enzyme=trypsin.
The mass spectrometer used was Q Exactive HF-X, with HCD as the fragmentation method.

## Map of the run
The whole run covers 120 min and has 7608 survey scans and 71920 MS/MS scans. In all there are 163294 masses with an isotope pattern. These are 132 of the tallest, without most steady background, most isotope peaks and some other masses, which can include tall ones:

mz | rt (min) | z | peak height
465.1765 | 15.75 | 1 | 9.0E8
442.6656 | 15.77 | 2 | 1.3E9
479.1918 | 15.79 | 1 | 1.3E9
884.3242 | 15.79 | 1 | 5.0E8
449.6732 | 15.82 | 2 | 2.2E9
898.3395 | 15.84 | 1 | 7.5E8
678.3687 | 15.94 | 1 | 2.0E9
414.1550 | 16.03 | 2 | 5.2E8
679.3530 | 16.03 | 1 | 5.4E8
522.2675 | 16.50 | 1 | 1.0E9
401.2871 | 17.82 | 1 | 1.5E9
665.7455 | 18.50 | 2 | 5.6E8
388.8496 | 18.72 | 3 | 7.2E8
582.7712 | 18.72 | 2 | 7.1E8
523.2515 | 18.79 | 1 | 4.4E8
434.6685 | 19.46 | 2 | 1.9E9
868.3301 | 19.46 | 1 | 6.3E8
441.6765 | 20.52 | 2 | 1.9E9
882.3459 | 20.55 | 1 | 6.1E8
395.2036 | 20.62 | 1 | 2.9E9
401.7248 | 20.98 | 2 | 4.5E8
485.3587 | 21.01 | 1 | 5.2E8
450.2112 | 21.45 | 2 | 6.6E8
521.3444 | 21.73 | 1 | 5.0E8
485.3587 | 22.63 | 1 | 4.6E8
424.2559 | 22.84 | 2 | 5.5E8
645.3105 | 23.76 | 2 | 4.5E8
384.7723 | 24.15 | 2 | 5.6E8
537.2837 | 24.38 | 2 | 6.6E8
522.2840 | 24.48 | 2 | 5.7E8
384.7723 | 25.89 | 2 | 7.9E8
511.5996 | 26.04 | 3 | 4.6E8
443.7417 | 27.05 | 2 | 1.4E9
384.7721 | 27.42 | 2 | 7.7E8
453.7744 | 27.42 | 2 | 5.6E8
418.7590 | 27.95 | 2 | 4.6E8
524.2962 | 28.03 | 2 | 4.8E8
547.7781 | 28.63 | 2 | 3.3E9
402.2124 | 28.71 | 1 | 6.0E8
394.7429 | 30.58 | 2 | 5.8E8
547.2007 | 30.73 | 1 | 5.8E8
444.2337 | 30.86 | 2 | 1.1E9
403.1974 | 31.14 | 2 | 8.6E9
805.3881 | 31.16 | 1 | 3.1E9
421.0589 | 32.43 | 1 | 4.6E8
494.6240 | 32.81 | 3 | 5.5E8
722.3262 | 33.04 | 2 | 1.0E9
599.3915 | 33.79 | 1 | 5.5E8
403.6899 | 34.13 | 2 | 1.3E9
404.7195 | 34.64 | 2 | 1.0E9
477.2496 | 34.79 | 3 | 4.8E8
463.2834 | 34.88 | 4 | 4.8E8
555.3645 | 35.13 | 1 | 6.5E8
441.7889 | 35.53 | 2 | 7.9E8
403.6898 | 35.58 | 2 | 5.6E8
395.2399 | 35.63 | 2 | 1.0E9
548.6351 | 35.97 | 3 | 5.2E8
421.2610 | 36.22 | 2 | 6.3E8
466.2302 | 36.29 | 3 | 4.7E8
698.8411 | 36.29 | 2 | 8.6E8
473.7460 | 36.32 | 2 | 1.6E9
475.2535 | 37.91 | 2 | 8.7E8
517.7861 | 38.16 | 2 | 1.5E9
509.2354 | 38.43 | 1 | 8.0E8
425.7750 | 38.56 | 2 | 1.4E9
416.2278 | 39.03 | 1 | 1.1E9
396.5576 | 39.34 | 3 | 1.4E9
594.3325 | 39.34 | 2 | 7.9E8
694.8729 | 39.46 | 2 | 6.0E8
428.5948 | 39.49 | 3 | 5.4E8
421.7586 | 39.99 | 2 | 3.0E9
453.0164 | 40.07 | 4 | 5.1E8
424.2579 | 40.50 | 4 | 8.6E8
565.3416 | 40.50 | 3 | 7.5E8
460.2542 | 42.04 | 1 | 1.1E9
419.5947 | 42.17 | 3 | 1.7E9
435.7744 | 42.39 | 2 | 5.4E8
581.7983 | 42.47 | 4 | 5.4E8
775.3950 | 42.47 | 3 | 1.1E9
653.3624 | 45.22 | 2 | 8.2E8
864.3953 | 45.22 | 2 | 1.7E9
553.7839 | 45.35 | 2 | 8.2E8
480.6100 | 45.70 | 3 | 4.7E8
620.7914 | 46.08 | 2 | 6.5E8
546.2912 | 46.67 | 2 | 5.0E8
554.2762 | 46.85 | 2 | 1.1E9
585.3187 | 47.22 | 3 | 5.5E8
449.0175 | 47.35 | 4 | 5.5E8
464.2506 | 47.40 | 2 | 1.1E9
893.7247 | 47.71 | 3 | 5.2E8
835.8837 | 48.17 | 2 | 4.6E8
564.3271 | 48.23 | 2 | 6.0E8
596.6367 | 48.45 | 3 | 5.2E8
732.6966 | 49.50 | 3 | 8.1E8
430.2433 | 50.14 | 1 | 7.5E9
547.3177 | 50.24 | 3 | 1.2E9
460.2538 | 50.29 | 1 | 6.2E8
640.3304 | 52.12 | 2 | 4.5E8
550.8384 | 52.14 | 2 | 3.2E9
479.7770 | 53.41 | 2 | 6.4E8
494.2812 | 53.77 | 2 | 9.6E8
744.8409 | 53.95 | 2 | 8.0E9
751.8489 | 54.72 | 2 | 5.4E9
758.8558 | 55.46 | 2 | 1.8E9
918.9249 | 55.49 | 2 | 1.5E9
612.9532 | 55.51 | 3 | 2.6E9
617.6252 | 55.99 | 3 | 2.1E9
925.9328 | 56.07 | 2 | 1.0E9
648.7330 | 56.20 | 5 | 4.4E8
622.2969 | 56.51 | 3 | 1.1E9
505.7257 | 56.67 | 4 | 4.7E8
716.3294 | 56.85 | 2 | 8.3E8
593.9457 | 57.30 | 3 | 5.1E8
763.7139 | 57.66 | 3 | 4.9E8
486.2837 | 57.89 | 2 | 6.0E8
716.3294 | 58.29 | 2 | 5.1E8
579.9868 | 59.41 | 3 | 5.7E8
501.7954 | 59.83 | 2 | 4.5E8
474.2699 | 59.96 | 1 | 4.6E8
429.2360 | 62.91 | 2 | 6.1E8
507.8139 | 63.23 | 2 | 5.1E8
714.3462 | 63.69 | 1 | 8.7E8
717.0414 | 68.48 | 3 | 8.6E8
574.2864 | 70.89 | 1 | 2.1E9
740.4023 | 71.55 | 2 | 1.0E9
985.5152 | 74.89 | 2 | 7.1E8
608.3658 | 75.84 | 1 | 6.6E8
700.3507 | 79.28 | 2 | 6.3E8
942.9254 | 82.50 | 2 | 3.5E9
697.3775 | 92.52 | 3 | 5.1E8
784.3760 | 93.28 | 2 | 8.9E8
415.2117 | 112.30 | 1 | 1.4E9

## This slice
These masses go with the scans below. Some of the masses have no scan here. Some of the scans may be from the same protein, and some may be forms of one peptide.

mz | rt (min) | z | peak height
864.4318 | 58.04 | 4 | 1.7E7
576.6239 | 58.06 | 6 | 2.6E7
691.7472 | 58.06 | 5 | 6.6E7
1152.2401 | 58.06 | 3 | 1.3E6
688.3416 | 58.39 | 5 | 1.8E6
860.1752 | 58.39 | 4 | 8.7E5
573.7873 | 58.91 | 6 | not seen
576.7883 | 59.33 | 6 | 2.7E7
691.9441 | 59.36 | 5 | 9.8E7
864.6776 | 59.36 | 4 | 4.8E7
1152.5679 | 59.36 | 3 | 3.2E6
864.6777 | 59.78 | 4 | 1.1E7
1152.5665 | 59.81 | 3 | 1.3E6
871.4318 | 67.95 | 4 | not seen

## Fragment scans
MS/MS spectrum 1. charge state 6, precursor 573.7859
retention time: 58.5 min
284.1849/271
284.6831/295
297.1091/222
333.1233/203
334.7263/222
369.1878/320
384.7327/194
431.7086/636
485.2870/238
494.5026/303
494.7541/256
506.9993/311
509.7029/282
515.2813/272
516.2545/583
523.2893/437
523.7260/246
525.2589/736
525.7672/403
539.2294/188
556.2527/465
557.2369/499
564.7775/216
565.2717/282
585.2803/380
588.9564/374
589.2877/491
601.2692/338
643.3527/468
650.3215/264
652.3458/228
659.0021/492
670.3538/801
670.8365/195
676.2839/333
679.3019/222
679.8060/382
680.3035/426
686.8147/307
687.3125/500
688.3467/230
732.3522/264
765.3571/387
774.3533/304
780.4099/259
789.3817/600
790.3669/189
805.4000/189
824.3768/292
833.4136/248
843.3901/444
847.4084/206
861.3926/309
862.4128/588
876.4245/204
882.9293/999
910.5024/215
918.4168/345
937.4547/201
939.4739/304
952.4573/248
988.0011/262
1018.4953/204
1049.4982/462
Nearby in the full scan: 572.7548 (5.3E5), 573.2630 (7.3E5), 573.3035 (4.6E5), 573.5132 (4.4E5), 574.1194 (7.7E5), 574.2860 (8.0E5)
Proposed peptide: TPPAGVFYQGWSATPIAN[-17.0265]GSLGHDIHHPRGDAK - very low
Peak annotations: y6 at 643.3527, y7 at 780.4099, y16++ at 847.4084, y16+++ at 565.2717, y17++ at 882.9293, y17+++ at 588.9564, y18++ at 939.4739, y19++ at 988.0011, y19+++ at 659.0021, b6 at 523.2893, b7 at 670.3538, b8 at 833.4136, b10 at 1018.4953, y10-NH3++ at 564.7775, b7-H2O at 652.3458, y17+++ 13C at 589.2877

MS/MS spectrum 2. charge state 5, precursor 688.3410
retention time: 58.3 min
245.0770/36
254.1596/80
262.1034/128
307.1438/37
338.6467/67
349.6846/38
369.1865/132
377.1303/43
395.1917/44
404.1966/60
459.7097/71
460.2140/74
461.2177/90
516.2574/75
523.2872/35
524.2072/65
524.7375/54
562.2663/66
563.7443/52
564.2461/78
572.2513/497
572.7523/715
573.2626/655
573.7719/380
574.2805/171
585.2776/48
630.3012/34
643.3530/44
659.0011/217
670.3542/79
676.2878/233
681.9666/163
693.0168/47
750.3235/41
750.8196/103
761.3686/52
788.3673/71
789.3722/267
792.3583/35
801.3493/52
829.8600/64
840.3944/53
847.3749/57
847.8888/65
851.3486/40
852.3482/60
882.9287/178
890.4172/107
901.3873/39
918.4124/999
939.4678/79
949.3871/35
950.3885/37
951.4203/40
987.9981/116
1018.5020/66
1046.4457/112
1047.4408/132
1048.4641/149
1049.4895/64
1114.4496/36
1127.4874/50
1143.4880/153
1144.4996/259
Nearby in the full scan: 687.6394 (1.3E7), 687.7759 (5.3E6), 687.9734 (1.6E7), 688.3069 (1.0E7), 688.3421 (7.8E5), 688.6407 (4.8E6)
Proposed peptide: TPPAGVFYQGWSATPIAN[-17.0265]GSLGHDIHHPRGDAK - very low
Peak annotations: y6 at 643.3530, y17++ at 882.9287, y18++ at 939.4678, y19++ at 987.9981, y19+++ at 659.0011, b6 at 523.2872, b7 at 670.3542, b10 at 1018.5020

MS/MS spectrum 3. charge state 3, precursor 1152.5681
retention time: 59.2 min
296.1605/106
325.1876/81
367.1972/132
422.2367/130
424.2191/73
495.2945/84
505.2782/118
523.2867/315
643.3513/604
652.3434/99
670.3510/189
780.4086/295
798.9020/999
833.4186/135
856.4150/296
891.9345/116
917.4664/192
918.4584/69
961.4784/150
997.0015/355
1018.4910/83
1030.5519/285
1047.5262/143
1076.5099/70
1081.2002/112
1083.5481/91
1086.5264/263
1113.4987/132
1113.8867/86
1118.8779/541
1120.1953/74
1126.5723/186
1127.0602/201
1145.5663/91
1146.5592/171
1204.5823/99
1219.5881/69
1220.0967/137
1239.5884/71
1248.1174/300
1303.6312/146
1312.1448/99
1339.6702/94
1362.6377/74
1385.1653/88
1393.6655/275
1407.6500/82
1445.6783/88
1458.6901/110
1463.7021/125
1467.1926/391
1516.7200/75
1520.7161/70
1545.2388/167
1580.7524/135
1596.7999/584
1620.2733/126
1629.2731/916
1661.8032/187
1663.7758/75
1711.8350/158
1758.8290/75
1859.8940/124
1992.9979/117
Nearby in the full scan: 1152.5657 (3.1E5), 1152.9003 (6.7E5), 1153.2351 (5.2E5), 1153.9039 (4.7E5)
Proposed peptide: TPPAGVFYQGWSATPIAN[+0.9840]GSLGHDIHHPRGDAK - high
Peak annotations: y6 at 643.3513, y7 at 780.4086, y8 at 917.4664, y9 at 1030.5519, y10 at 1145.5663, y12 at 1339.6702, y15 at 1596.7999, y15++ at 798.9020, y16 at 1711.8350, y16++ at 856.4150, y17++ at 891.9345, y19 at 1992.9979, y19++ at 997.0015, y20++ at 1047.5262, y22++ at 1126.5723, y23++ at 1219.5881, y24++ at 1248.1174, y25++ at 1312.1448, y26++ at 1393.6655, y27++ at 1467.1926, y28++ at 1516.7200, y29++ at 1545.2388, y30++ at 1580.7524, y31++ at 1629.2731, y31+++ at 1086.5264, y32+++ at 1118.8779, b3 at 296.1605, b4 at 367.1972, b5 at 424.2191, b6 at 523.2867, b7 at 670.3510, b8 at 833.4186, b9 at 961.4784, b10 at 1018.4910, b11 at 1204.5823, b13 at 1362.6377, b14 at 1463.7021, b18 at 1859.8940, y24-NH3++ at 1239.5884, y25-NH3++ at 1303.6312, y26-NH3++ at 1385.1653, y27-NH3++ at 1458.6901, y31-H2O++ at 1620.2733, b6-H2O at 505.2782, b7-H2O at 652.3434, b14-H2O at 1445.6783, a6 at 495.2945, prec-H2O+++ at 1146.5592, int. PAGV at 325.1876, int. PPAGV at 422.2367, y23++ 13C at 1220.0967

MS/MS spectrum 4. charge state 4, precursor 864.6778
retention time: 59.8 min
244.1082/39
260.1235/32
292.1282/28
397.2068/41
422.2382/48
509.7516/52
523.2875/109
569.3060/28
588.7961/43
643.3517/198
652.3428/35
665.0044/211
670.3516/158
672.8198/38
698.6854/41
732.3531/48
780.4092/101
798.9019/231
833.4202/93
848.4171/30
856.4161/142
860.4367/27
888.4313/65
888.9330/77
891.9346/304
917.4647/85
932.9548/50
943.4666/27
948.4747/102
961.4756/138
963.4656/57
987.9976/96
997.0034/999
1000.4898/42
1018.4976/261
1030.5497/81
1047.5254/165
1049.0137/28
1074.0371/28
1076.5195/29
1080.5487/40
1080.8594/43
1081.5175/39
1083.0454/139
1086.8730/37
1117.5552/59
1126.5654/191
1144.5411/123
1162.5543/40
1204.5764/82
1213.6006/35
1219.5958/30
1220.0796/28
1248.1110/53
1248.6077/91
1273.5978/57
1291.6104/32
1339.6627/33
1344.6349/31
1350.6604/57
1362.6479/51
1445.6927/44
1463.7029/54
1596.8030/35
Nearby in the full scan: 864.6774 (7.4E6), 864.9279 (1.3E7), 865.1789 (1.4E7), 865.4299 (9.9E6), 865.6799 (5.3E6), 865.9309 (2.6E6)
The same neutral mass as scan 3, at another charge. Shared peaks include that scan's y15++, y16++, y17++, y19++, y20++, y22++, y23++ and y24++.
Proposed peptide: TPPAGVFYQGWSATPIAN[+0.9840]GSLGHDIHHPRGDAK - fairly high; or PTPAGVFYQGWSATPIAN[+0.9840]GSLGHDIHHPRGDAK - very low
Peak annotations under the best match: y6 at 643.3517, y7 at 780.4092, y8 at 917.4647, y9 at 1030.5497, y12 at 1339.6627, y15 at 1596.8030, y15++ at 798.9019, y16++ at 856.4161, y17++ at 891.9346, y18++ at 948.4747, y19++ at 997.0034, y19+++ at 665.0044, y20++ at 1047.5254, y20+++ at 698.6854, y21++ at 1083.0454, y22++ at 1126.5654, y23++ at 1219.5958, y24++ at 1248.1110, b6 at 523.2875, b7 at 670.3516, b8 at 833.4202, b9 at 961.4756, b10 at 1018.4976, b11 at 1204.5764, b12 at 1291.6104, b13 at 1362.6479, b14 at 1463.7029, y19-H2O++ at 987.9976, y21-H2O++ at 1074.0371, y22-H2O++ at 1117.5552, b7-H2O at 652.3428, b9-H2O at 943.4666, b10-H2O at 1000.4898, b12-H2O at 1273.5978, b13-H2O at 1344.6349, b14-H2O at 1445.6927, int. GW at 244.1082, int. SAT at 260.1235, int. YQ at 292.1282, int. PIAN[+0.9840] at 397.2068, int. PPAGV at 422.2382, int. PPAGVF at 569.3060, y24++ 13C at 1248.6077

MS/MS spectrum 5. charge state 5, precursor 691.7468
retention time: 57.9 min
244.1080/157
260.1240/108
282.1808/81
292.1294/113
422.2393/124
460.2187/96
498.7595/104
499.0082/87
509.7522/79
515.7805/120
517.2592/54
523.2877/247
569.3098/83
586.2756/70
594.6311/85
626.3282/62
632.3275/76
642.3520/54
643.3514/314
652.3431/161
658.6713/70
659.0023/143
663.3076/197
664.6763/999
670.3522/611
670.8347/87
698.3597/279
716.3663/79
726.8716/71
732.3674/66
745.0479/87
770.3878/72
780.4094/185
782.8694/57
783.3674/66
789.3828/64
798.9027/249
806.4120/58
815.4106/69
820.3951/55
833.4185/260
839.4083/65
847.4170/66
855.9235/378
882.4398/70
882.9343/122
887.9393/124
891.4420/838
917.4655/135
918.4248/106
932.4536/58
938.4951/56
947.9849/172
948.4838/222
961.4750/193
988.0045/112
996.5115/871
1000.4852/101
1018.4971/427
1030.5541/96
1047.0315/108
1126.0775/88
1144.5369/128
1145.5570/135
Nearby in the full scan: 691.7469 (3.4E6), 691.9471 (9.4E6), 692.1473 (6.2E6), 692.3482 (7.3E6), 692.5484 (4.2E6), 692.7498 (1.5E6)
Compared with scan 4, the neutral mass is about 0.98 Da lighter. Shared peaks include that scan's b8, b9, b10, y6, y7, y8, y9 and y15++. Moved by the same mass, divided by the ion's charge: that scan's y16++ to 855.9235, y17++ to 891.4420, y18++ to 947.9849, y19++ to 996.5115, y19+++ to 664.6763.
Proposed peptide: TPPAGVFYQGWSATPIANGSLGHDIHHPRGDAK - high
Peak annotations: y6 at 643.3514, y7 at 780.4094, y8 at 917.4655, y9 at 1030.5541, y9++ at 515.7805, y13++ at 726.8716, y14++ at 770.3878, y15++ at 798.9027, y16++ at 855.9235, y17++ at 891.4420, y17+++ at 594.6311, y18++ at 947.9849, y18+++ at 632.3275, y19++ at 996.5115, y19+++ at 664.6763, y20++ at 1047.0315, y20+++ at 698.3597, y22++ at 1126.0775, b6 at 523.2877, b7 at 670.3522, b8 at 833.4185, b9 at 961.4750, b10 at 1018.4971, y6-NH3 at 626.3282, y16-NH3++ at 847.4170, y17-H2O++ at 882.4398, y17-NH3++ at 882.9343, y19-NH3++ at 988.0045, b7-H2O at 652.3431, b8-H2O at 815.4106, b10-H2O at 1000.4852, int. GW at 244.1080, int. SAT at 260.1240, int. PIA at 282.1808, int. YQ at 292.1294, int. PPAGV at 422.2393, int. PPAGVF at 569.3098, y18++ 13C at 948.4838

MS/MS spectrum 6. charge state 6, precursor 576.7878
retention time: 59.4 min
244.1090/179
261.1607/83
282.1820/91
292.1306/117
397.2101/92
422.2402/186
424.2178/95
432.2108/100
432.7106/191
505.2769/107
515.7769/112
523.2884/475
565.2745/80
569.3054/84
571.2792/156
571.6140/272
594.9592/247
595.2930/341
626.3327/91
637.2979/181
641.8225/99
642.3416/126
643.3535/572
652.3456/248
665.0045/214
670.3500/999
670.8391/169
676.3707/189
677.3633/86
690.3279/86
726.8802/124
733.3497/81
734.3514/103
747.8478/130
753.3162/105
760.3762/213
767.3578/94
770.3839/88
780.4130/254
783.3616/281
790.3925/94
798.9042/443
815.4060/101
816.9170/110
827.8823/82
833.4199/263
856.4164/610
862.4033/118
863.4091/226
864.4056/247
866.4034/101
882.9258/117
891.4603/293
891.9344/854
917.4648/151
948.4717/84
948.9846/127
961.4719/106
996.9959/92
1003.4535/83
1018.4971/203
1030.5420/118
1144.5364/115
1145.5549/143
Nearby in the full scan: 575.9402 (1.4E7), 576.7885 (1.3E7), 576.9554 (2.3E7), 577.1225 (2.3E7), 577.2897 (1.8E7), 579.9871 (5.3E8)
The same neutral mass as scan 3, at another charge and at about the same time. The peaks in common include scan 3's y6, y7, y8, y9, y15++, y16++, y17++ and y19++.
Proposed peptide: TPPAGVFYQGWSATPIAN[+0.9840]GSLGHDIHHPRGDAK - high
Peak annotations: y6 at 643.3535, y7 at 780.4130, y8 at 917.4648, y9 at 1030.5420, y9++ at 515.7769, y11++ at 641.8225, y13++ at 726.8802, y14++ at 770.3839, y15++ at 798.9042, y16++ at 856.4164, y16+++ at 571.2792, y17++ at 891.9344, y17+++ at 594.9592, y18++ at 948.4717, y19++ at 996.9959, y19+++ at 665.0045, b5 at 424.2178, b6 at 523.2884, b7 at 670.3500, b8 at 833.4199, b9 at 961.4719, b10 at 1018.4971, y6-NH3 at 626.3327, y15-NH3++ at 790.3925, y17-H2O++ at 882.9258, b6-H2O at 505.2769, b7-H2O at 652.3456, b8-H2O at 815.4060, int. GW at 244.1090, int. PIA at 282.1820, int. YQ at 292.1306, int. PIAN[+0.9840] at 397.2101, int. PPAGV at 422.2402, int. PPAGVF at 569.3054, y16+++ 13C at 571.6140, y17+++ 13C at 595.2930

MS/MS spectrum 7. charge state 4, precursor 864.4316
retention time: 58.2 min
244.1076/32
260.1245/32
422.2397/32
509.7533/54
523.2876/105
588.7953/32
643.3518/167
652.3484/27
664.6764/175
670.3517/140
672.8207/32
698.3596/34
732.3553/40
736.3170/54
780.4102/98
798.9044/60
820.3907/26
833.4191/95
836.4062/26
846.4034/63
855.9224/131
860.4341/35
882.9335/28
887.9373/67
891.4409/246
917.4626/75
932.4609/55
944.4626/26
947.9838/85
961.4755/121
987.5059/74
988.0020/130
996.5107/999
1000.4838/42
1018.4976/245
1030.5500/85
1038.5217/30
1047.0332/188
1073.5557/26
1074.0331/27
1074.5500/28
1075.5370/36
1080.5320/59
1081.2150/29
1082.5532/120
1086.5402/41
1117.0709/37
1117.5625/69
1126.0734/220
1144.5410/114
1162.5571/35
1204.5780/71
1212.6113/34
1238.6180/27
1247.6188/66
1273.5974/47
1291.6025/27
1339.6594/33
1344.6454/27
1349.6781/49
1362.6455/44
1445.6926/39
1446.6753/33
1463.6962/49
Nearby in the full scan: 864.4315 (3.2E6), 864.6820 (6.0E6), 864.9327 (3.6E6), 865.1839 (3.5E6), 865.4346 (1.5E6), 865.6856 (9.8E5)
Same neutral mass as scan 5, at another charge and at about the same time. The peaks in common include scan 5's y16++, y17++, y18++, y19++, y19+++, y20++, y20+++ and y22++.
Proposed peptide: TPPAGVFYQGWSATPIANGSLGHDIHHPRGDAK - fairly high; or PTPAGVFYQGWSATPIANGSLGHDIHHPRGDAK - very low
Peak annotations under the best match: y6 at 643.3518, y7 at 780.4102, y8 at 917.4626, y9 at 1030.5500, y12 at 1339.6594, y15++ at 798.9044, y16++ at 855.9224, y17++ at 891.4409, y18++ at 947.9838, y19++ at 996.5107, y19+++ at 664.6764, y20++ at 1047.0332, y20+++ at 698.3596, y21++ at 1082.5532, y22++ at 1126.0734, y24++ at 1247.6188, b6 at 523.2876, b7 at 670.3517, b8 at 833.4191, b9 at 961.4755, b10 at 1018.4976, b11 at 1204.5780, b12 at 1291.6025, b13 at 1362.6455, b14 at 1463.6962, y17-NH3++ at 882.9335, y19-H2O++ at 987.5059, y19-NH3++ at 988.0020, y20-NH3++ at 1038.5217, y21-H2O++ at 1073.5557, y21-NH3++ at 1074.0331, y22-H2O++ at 1117.0709, y22-NH3++ at 1117.5625, y24-H2O++ at 1238.6180, b7-H2O at 652.3484, b10-H2O at 1000.4838, b12-H2O at 1273.5974, b13-H2O at 1344.6454, b14-H2O at 1445.6926, b14-NH3 at 1446.6753, int. GW at 244.1076, int. SAT at 260.1245, int. PPAGV at 422.2397

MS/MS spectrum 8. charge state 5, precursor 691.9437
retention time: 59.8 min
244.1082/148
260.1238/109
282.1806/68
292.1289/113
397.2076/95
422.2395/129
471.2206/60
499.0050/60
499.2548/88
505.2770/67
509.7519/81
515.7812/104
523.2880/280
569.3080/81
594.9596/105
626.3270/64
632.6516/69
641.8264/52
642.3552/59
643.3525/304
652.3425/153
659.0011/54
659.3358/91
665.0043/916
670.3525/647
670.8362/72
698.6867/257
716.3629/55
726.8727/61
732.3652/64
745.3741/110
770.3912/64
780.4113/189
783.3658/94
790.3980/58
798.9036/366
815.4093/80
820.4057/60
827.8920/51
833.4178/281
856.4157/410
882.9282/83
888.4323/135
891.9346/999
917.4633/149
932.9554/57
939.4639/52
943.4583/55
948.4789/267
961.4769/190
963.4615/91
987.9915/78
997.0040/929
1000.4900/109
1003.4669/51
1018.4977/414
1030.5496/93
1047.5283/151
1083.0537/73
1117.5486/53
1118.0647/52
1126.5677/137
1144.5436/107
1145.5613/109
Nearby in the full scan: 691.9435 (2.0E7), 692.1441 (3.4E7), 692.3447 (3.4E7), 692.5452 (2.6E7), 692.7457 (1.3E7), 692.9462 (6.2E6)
The same neutral mass as scan 4, in a different charge state and at about the same time. The peaks in common include that scan's y17++, y18++, y19++, y19+++, y20++, y20+++, y21++ and y22++.
Proposed peptide: TPPAGVFYQGWSATPIAN[+0.9840]GSLGHDIHHPRGDAK - high
Peak annotations: y6 at 643.3525, y7 at 780.4113, y8 at 917.4633, y9 at 1030.5496, y9++ at 515.7812, y11++ at 641.8264, y13++ at 726.8727, y14++ at 770.3912, y15++ at 798.9036, y16++ at 856.4157, y17++ at 891.9346, y17+++ at 594.9596, y18++ at 948.4789, y18+++ at 632.6516, y19++ at 997.0040, y19+++ at 665.0043, y20++ at 1047.5283, y20+++ at 698.6867, y21++ at 1083.0537, y22++ at 1126.5677, b6 at 523.2880, b7 at 670.3525, b8 at 833.4178, b9 at 961.4769, b10 at 1018.4977, y6-NH3 at 626.3270, y17-H2O++ at 882.9282, y18-H2O++ at 939.4639, y19-H2O++ at 987.9915, y22-H2O++ at 1117.5486, b6-H2O at 505.2770, b7-H2O at 652.3425, b8-H2O at 815.4093, b9-H2O at 943.4583, b10-H2O at 1000.4900, int. GW at 244.1082, int. SAT at 260.1238, int. PIA at 282.1806, int. YQ at 292.1289, int. PIAN[+0.9840] at 397.2076, int. PPAGV at 422.2395, int. PPAGVF at 569.3080

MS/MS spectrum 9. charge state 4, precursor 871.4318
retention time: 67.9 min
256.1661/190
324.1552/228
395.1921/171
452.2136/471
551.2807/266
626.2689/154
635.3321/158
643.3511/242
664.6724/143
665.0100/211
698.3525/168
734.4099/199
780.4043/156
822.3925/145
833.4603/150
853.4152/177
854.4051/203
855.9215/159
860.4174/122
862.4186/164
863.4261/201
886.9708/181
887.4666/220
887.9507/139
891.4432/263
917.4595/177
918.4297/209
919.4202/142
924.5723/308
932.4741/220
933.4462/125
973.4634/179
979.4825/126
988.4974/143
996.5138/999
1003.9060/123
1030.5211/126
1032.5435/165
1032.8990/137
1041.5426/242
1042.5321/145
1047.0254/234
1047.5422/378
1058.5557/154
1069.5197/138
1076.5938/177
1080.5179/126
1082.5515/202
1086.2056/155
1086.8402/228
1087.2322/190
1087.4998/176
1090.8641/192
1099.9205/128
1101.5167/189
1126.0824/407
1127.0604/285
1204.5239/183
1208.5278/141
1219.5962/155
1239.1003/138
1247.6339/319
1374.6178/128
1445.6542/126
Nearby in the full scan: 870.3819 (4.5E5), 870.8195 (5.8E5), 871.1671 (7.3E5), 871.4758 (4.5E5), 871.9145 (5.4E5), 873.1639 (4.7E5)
Against scan 5, this peptide measures about 28.00 Da heavier. Recurring here: scan 5's y7, y8, y16++, y17++, y19++, y19+++, y20++ and y22++. Moved by the same mass: scan 5's b6 to 551.2807, b7 to 698.3525.
Proposed peptide: [+27.9949]-TPPAGVFYQGWSATPIANGSLGHDIHHPRGDAK - fairly high
Peak annotations: y6 at 643.3511, y7 at 780.4043, y8 at 917.4595, y16++ at 855.9215, y17++ at 891.4432, y19++ at 996.5138, y19+++ at 664.6724, y20++ at 1047.0254, y21++ at 1082.5515, y22++ at 1126.0824, y24++ at 1247.6339, y31+++ at 1086.2056, b3 at 324.1552, b4 at 395.1921, b5 at 452.2136, b6 at 551.2807, b7 at 698.3525, y24-NH3++ at 1239.1003, y19+++ 13C at 665.0100

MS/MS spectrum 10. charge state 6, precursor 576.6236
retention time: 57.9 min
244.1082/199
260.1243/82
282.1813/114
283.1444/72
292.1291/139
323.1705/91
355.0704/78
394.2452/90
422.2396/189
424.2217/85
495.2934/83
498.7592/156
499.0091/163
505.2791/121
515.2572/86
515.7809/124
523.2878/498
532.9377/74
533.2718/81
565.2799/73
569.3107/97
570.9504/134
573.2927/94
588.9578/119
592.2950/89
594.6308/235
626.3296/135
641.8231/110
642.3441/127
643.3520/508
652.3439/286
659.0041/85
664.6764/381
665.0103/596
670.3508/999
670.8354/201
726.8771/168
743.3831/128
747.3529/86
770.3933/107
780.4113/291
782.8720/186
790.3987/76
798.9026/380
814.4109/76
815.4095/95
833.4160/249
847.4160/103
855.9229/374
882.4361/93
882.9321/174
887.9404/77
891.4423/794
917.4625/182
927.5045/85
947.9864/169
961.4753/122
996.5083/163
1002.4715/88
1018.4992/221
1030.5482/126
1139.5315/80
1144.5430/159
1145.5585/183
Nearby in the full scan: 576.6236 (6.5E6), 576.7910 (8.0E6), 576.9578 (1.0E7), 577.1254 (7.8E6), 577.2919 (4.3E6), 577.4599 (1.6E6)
Same neutral mass as scan 5, at another charge and at about the same time. The peaks in common include that scan's y14++, y15++, y16++, y17++, y17+++, y18++, y19++ and y19+++.
Proposed peptide: TPPAGVFYQGWSATPIANGSLGHDIHHPRGDAK - high
Peak annotations: y6 at 643.3520, y7 at 780.4113, y8 at 917.4625, y9 at 1030.5482, y9++ at 515.7809, y10++ at 573.2927, y11++ at 641.8231, y13++ at 726.8771, y14++ at 770.3933, y15++ at 798.9026, y15+++ at 532.9377, y16++ at 855.9229, y16+++ at 570.9504, y17++ at 891.4423, y17+++ at 594.6308, y18++ at 947.9864, y19++ at 996.5083, y19+++ at 664.6764, b5 at 424.2217, b6 at 523.2878, b7 at 670.3508, b8 at 833.4160, b9 at 961.4753, b10 at 1018.4992, y6-NH3 at 626.3296, y15-NH3++ at 790.3987, y16-NH3++ at 847.4160, y17-H2O++ at 882.4361, y17-NH3++ at 882.9321, b6-H2O at 505.2791, b7-H2O at 652.3439, b8-H2O at 815.4095, a6 at 495.2934, int. GW at 244.1082, int. SAT at 260.1243, int. PIA at 282.1813, int. YQ at 292.1291, int. PPAG at 323.1705, int. PPAGV at 422.2396, int. PPAGVF at 569.3107, y15+++ 13C at 533.2718, y19+++ 13C at 665.0103

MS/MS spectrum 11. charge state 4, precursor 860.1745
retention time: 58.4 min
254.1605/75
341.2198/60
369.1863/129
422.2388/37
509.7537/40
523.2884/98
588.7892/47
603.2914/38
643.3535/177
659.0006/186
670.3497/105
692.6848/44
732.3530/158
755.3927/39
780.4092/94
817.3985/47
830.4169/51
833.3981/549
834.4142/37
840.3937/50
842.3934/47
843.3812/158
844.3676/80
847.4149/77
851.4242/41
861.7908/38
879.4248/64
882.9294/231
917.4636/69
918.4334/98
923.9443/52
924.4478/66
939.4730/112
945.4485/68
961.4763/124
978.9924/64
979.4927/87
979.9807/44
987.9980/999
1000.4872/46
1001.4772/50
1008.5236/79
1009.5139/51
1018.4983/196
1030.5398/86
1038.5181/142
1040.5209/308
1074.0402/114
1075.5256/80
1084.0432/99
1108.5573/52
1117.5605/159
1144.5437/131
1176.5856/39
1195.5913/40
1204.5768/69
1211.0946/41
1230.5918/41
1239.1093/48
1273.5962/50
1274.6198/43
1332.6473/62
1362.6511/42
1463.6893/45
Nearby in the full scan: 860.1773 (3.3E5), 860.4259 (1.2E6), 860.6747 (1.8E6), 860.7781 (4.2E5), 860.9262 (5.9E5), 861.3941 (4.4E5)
Proposed peptide: TPPAGVFYQGWSATPIAN[-17.0265]GSLGHDIHHPRGDAK - very low
Peak annotations: y6 at 643.3535, y7 at 780.4092, y8 at 917.4636, y9 at 1030.5398, y16++ at 847.4149, y17++ at 882.9294, y18++ at 939.4730, y19++ at 987.9980, y19+++ at 659.0006, y20++ at 1038.5181, y20+++ at 692.6848, y21++ at 1074.0402, y22++ at 1117.5605, y24++ at 1239.1093, b6 at 523.2884, b7 at 670.3497, b9 at 961.4763, b10 at 1018.4983, b11 at 1204.5768, b13 at 1362.6511, b14 at 1463.6893, y19-H2O++ at 978.9924, y19-NH3++ at 979.4927, y22-H2O++ at 1108.5573, y24-NH3++ at 1230.5918, b10-H2O at 1000.4872, b10-NH3 at 1001.4772, b12-H2O at 1273.5962, a11 at 1176.5856, int. PR at 254.1605, int. PPAGV at 422.2388

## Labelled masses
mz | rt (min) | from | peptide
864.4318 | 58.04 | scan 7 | TPPAGVFYQGWSATPIANGSLGHDIHHPRGDAK
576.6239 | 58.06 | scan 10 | TPPAGVFYQGWSATPIANGSLGHDIHHPRGDAK
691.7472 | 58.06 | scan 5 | TPPAGVFYQGWSATPIANGSLGHDIHHPRGDAK
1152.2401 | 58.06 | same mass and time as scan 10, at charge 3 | TPPAGVFYQGWSATPIANGSLGHDIHHPRGDAK
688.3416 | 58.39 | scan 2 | TPPAGVFYQGWSATPIAN[-17.0265]GSLGHDIHHPRGDAK (only a guess)
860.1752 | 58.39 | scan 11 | TPPAGVFYQGWSATPIAN[-17.0265]GSLGHDIHHPRGDAK (only a guess)
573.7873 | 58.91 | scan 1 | TPPAGVFYQGWSATPIAN[-17.0265]GSLGHDIHHPRGDAK (only a guess)
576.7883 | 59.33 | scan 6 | TPPAGVFYQGWSATPIAN[+0.9840]GSLGHDIHHPRGDAK
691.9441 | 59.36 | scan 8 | TPPAGVFYQGWSATPIAN[+0.9840]GSLGHDIHHPRGDAK
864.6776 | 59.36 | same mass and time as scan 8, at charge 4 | TPPAGVFYQGWSATPIAN[+0.9840]GSLGHDIHHPRGDAK
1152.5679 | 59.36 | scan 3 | TPPAGVFYQGWSATPIAN[+0.9840]GSLGHDIHHPRGDAK
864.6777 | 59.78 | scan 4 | TPPAGVFYQGWSATPIAN[+0.9840]GSLGHDIHHPRGDAK
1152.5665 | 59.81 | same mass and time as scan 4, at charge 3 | TPPAGVFYQGWSATPIAN[+0.9840]GSLGHDIHHPRGDAK
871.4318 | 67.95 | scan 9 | [+27.9949]-TPPAGVFYQGWSATPIANGSLGHDIHHPRGDAK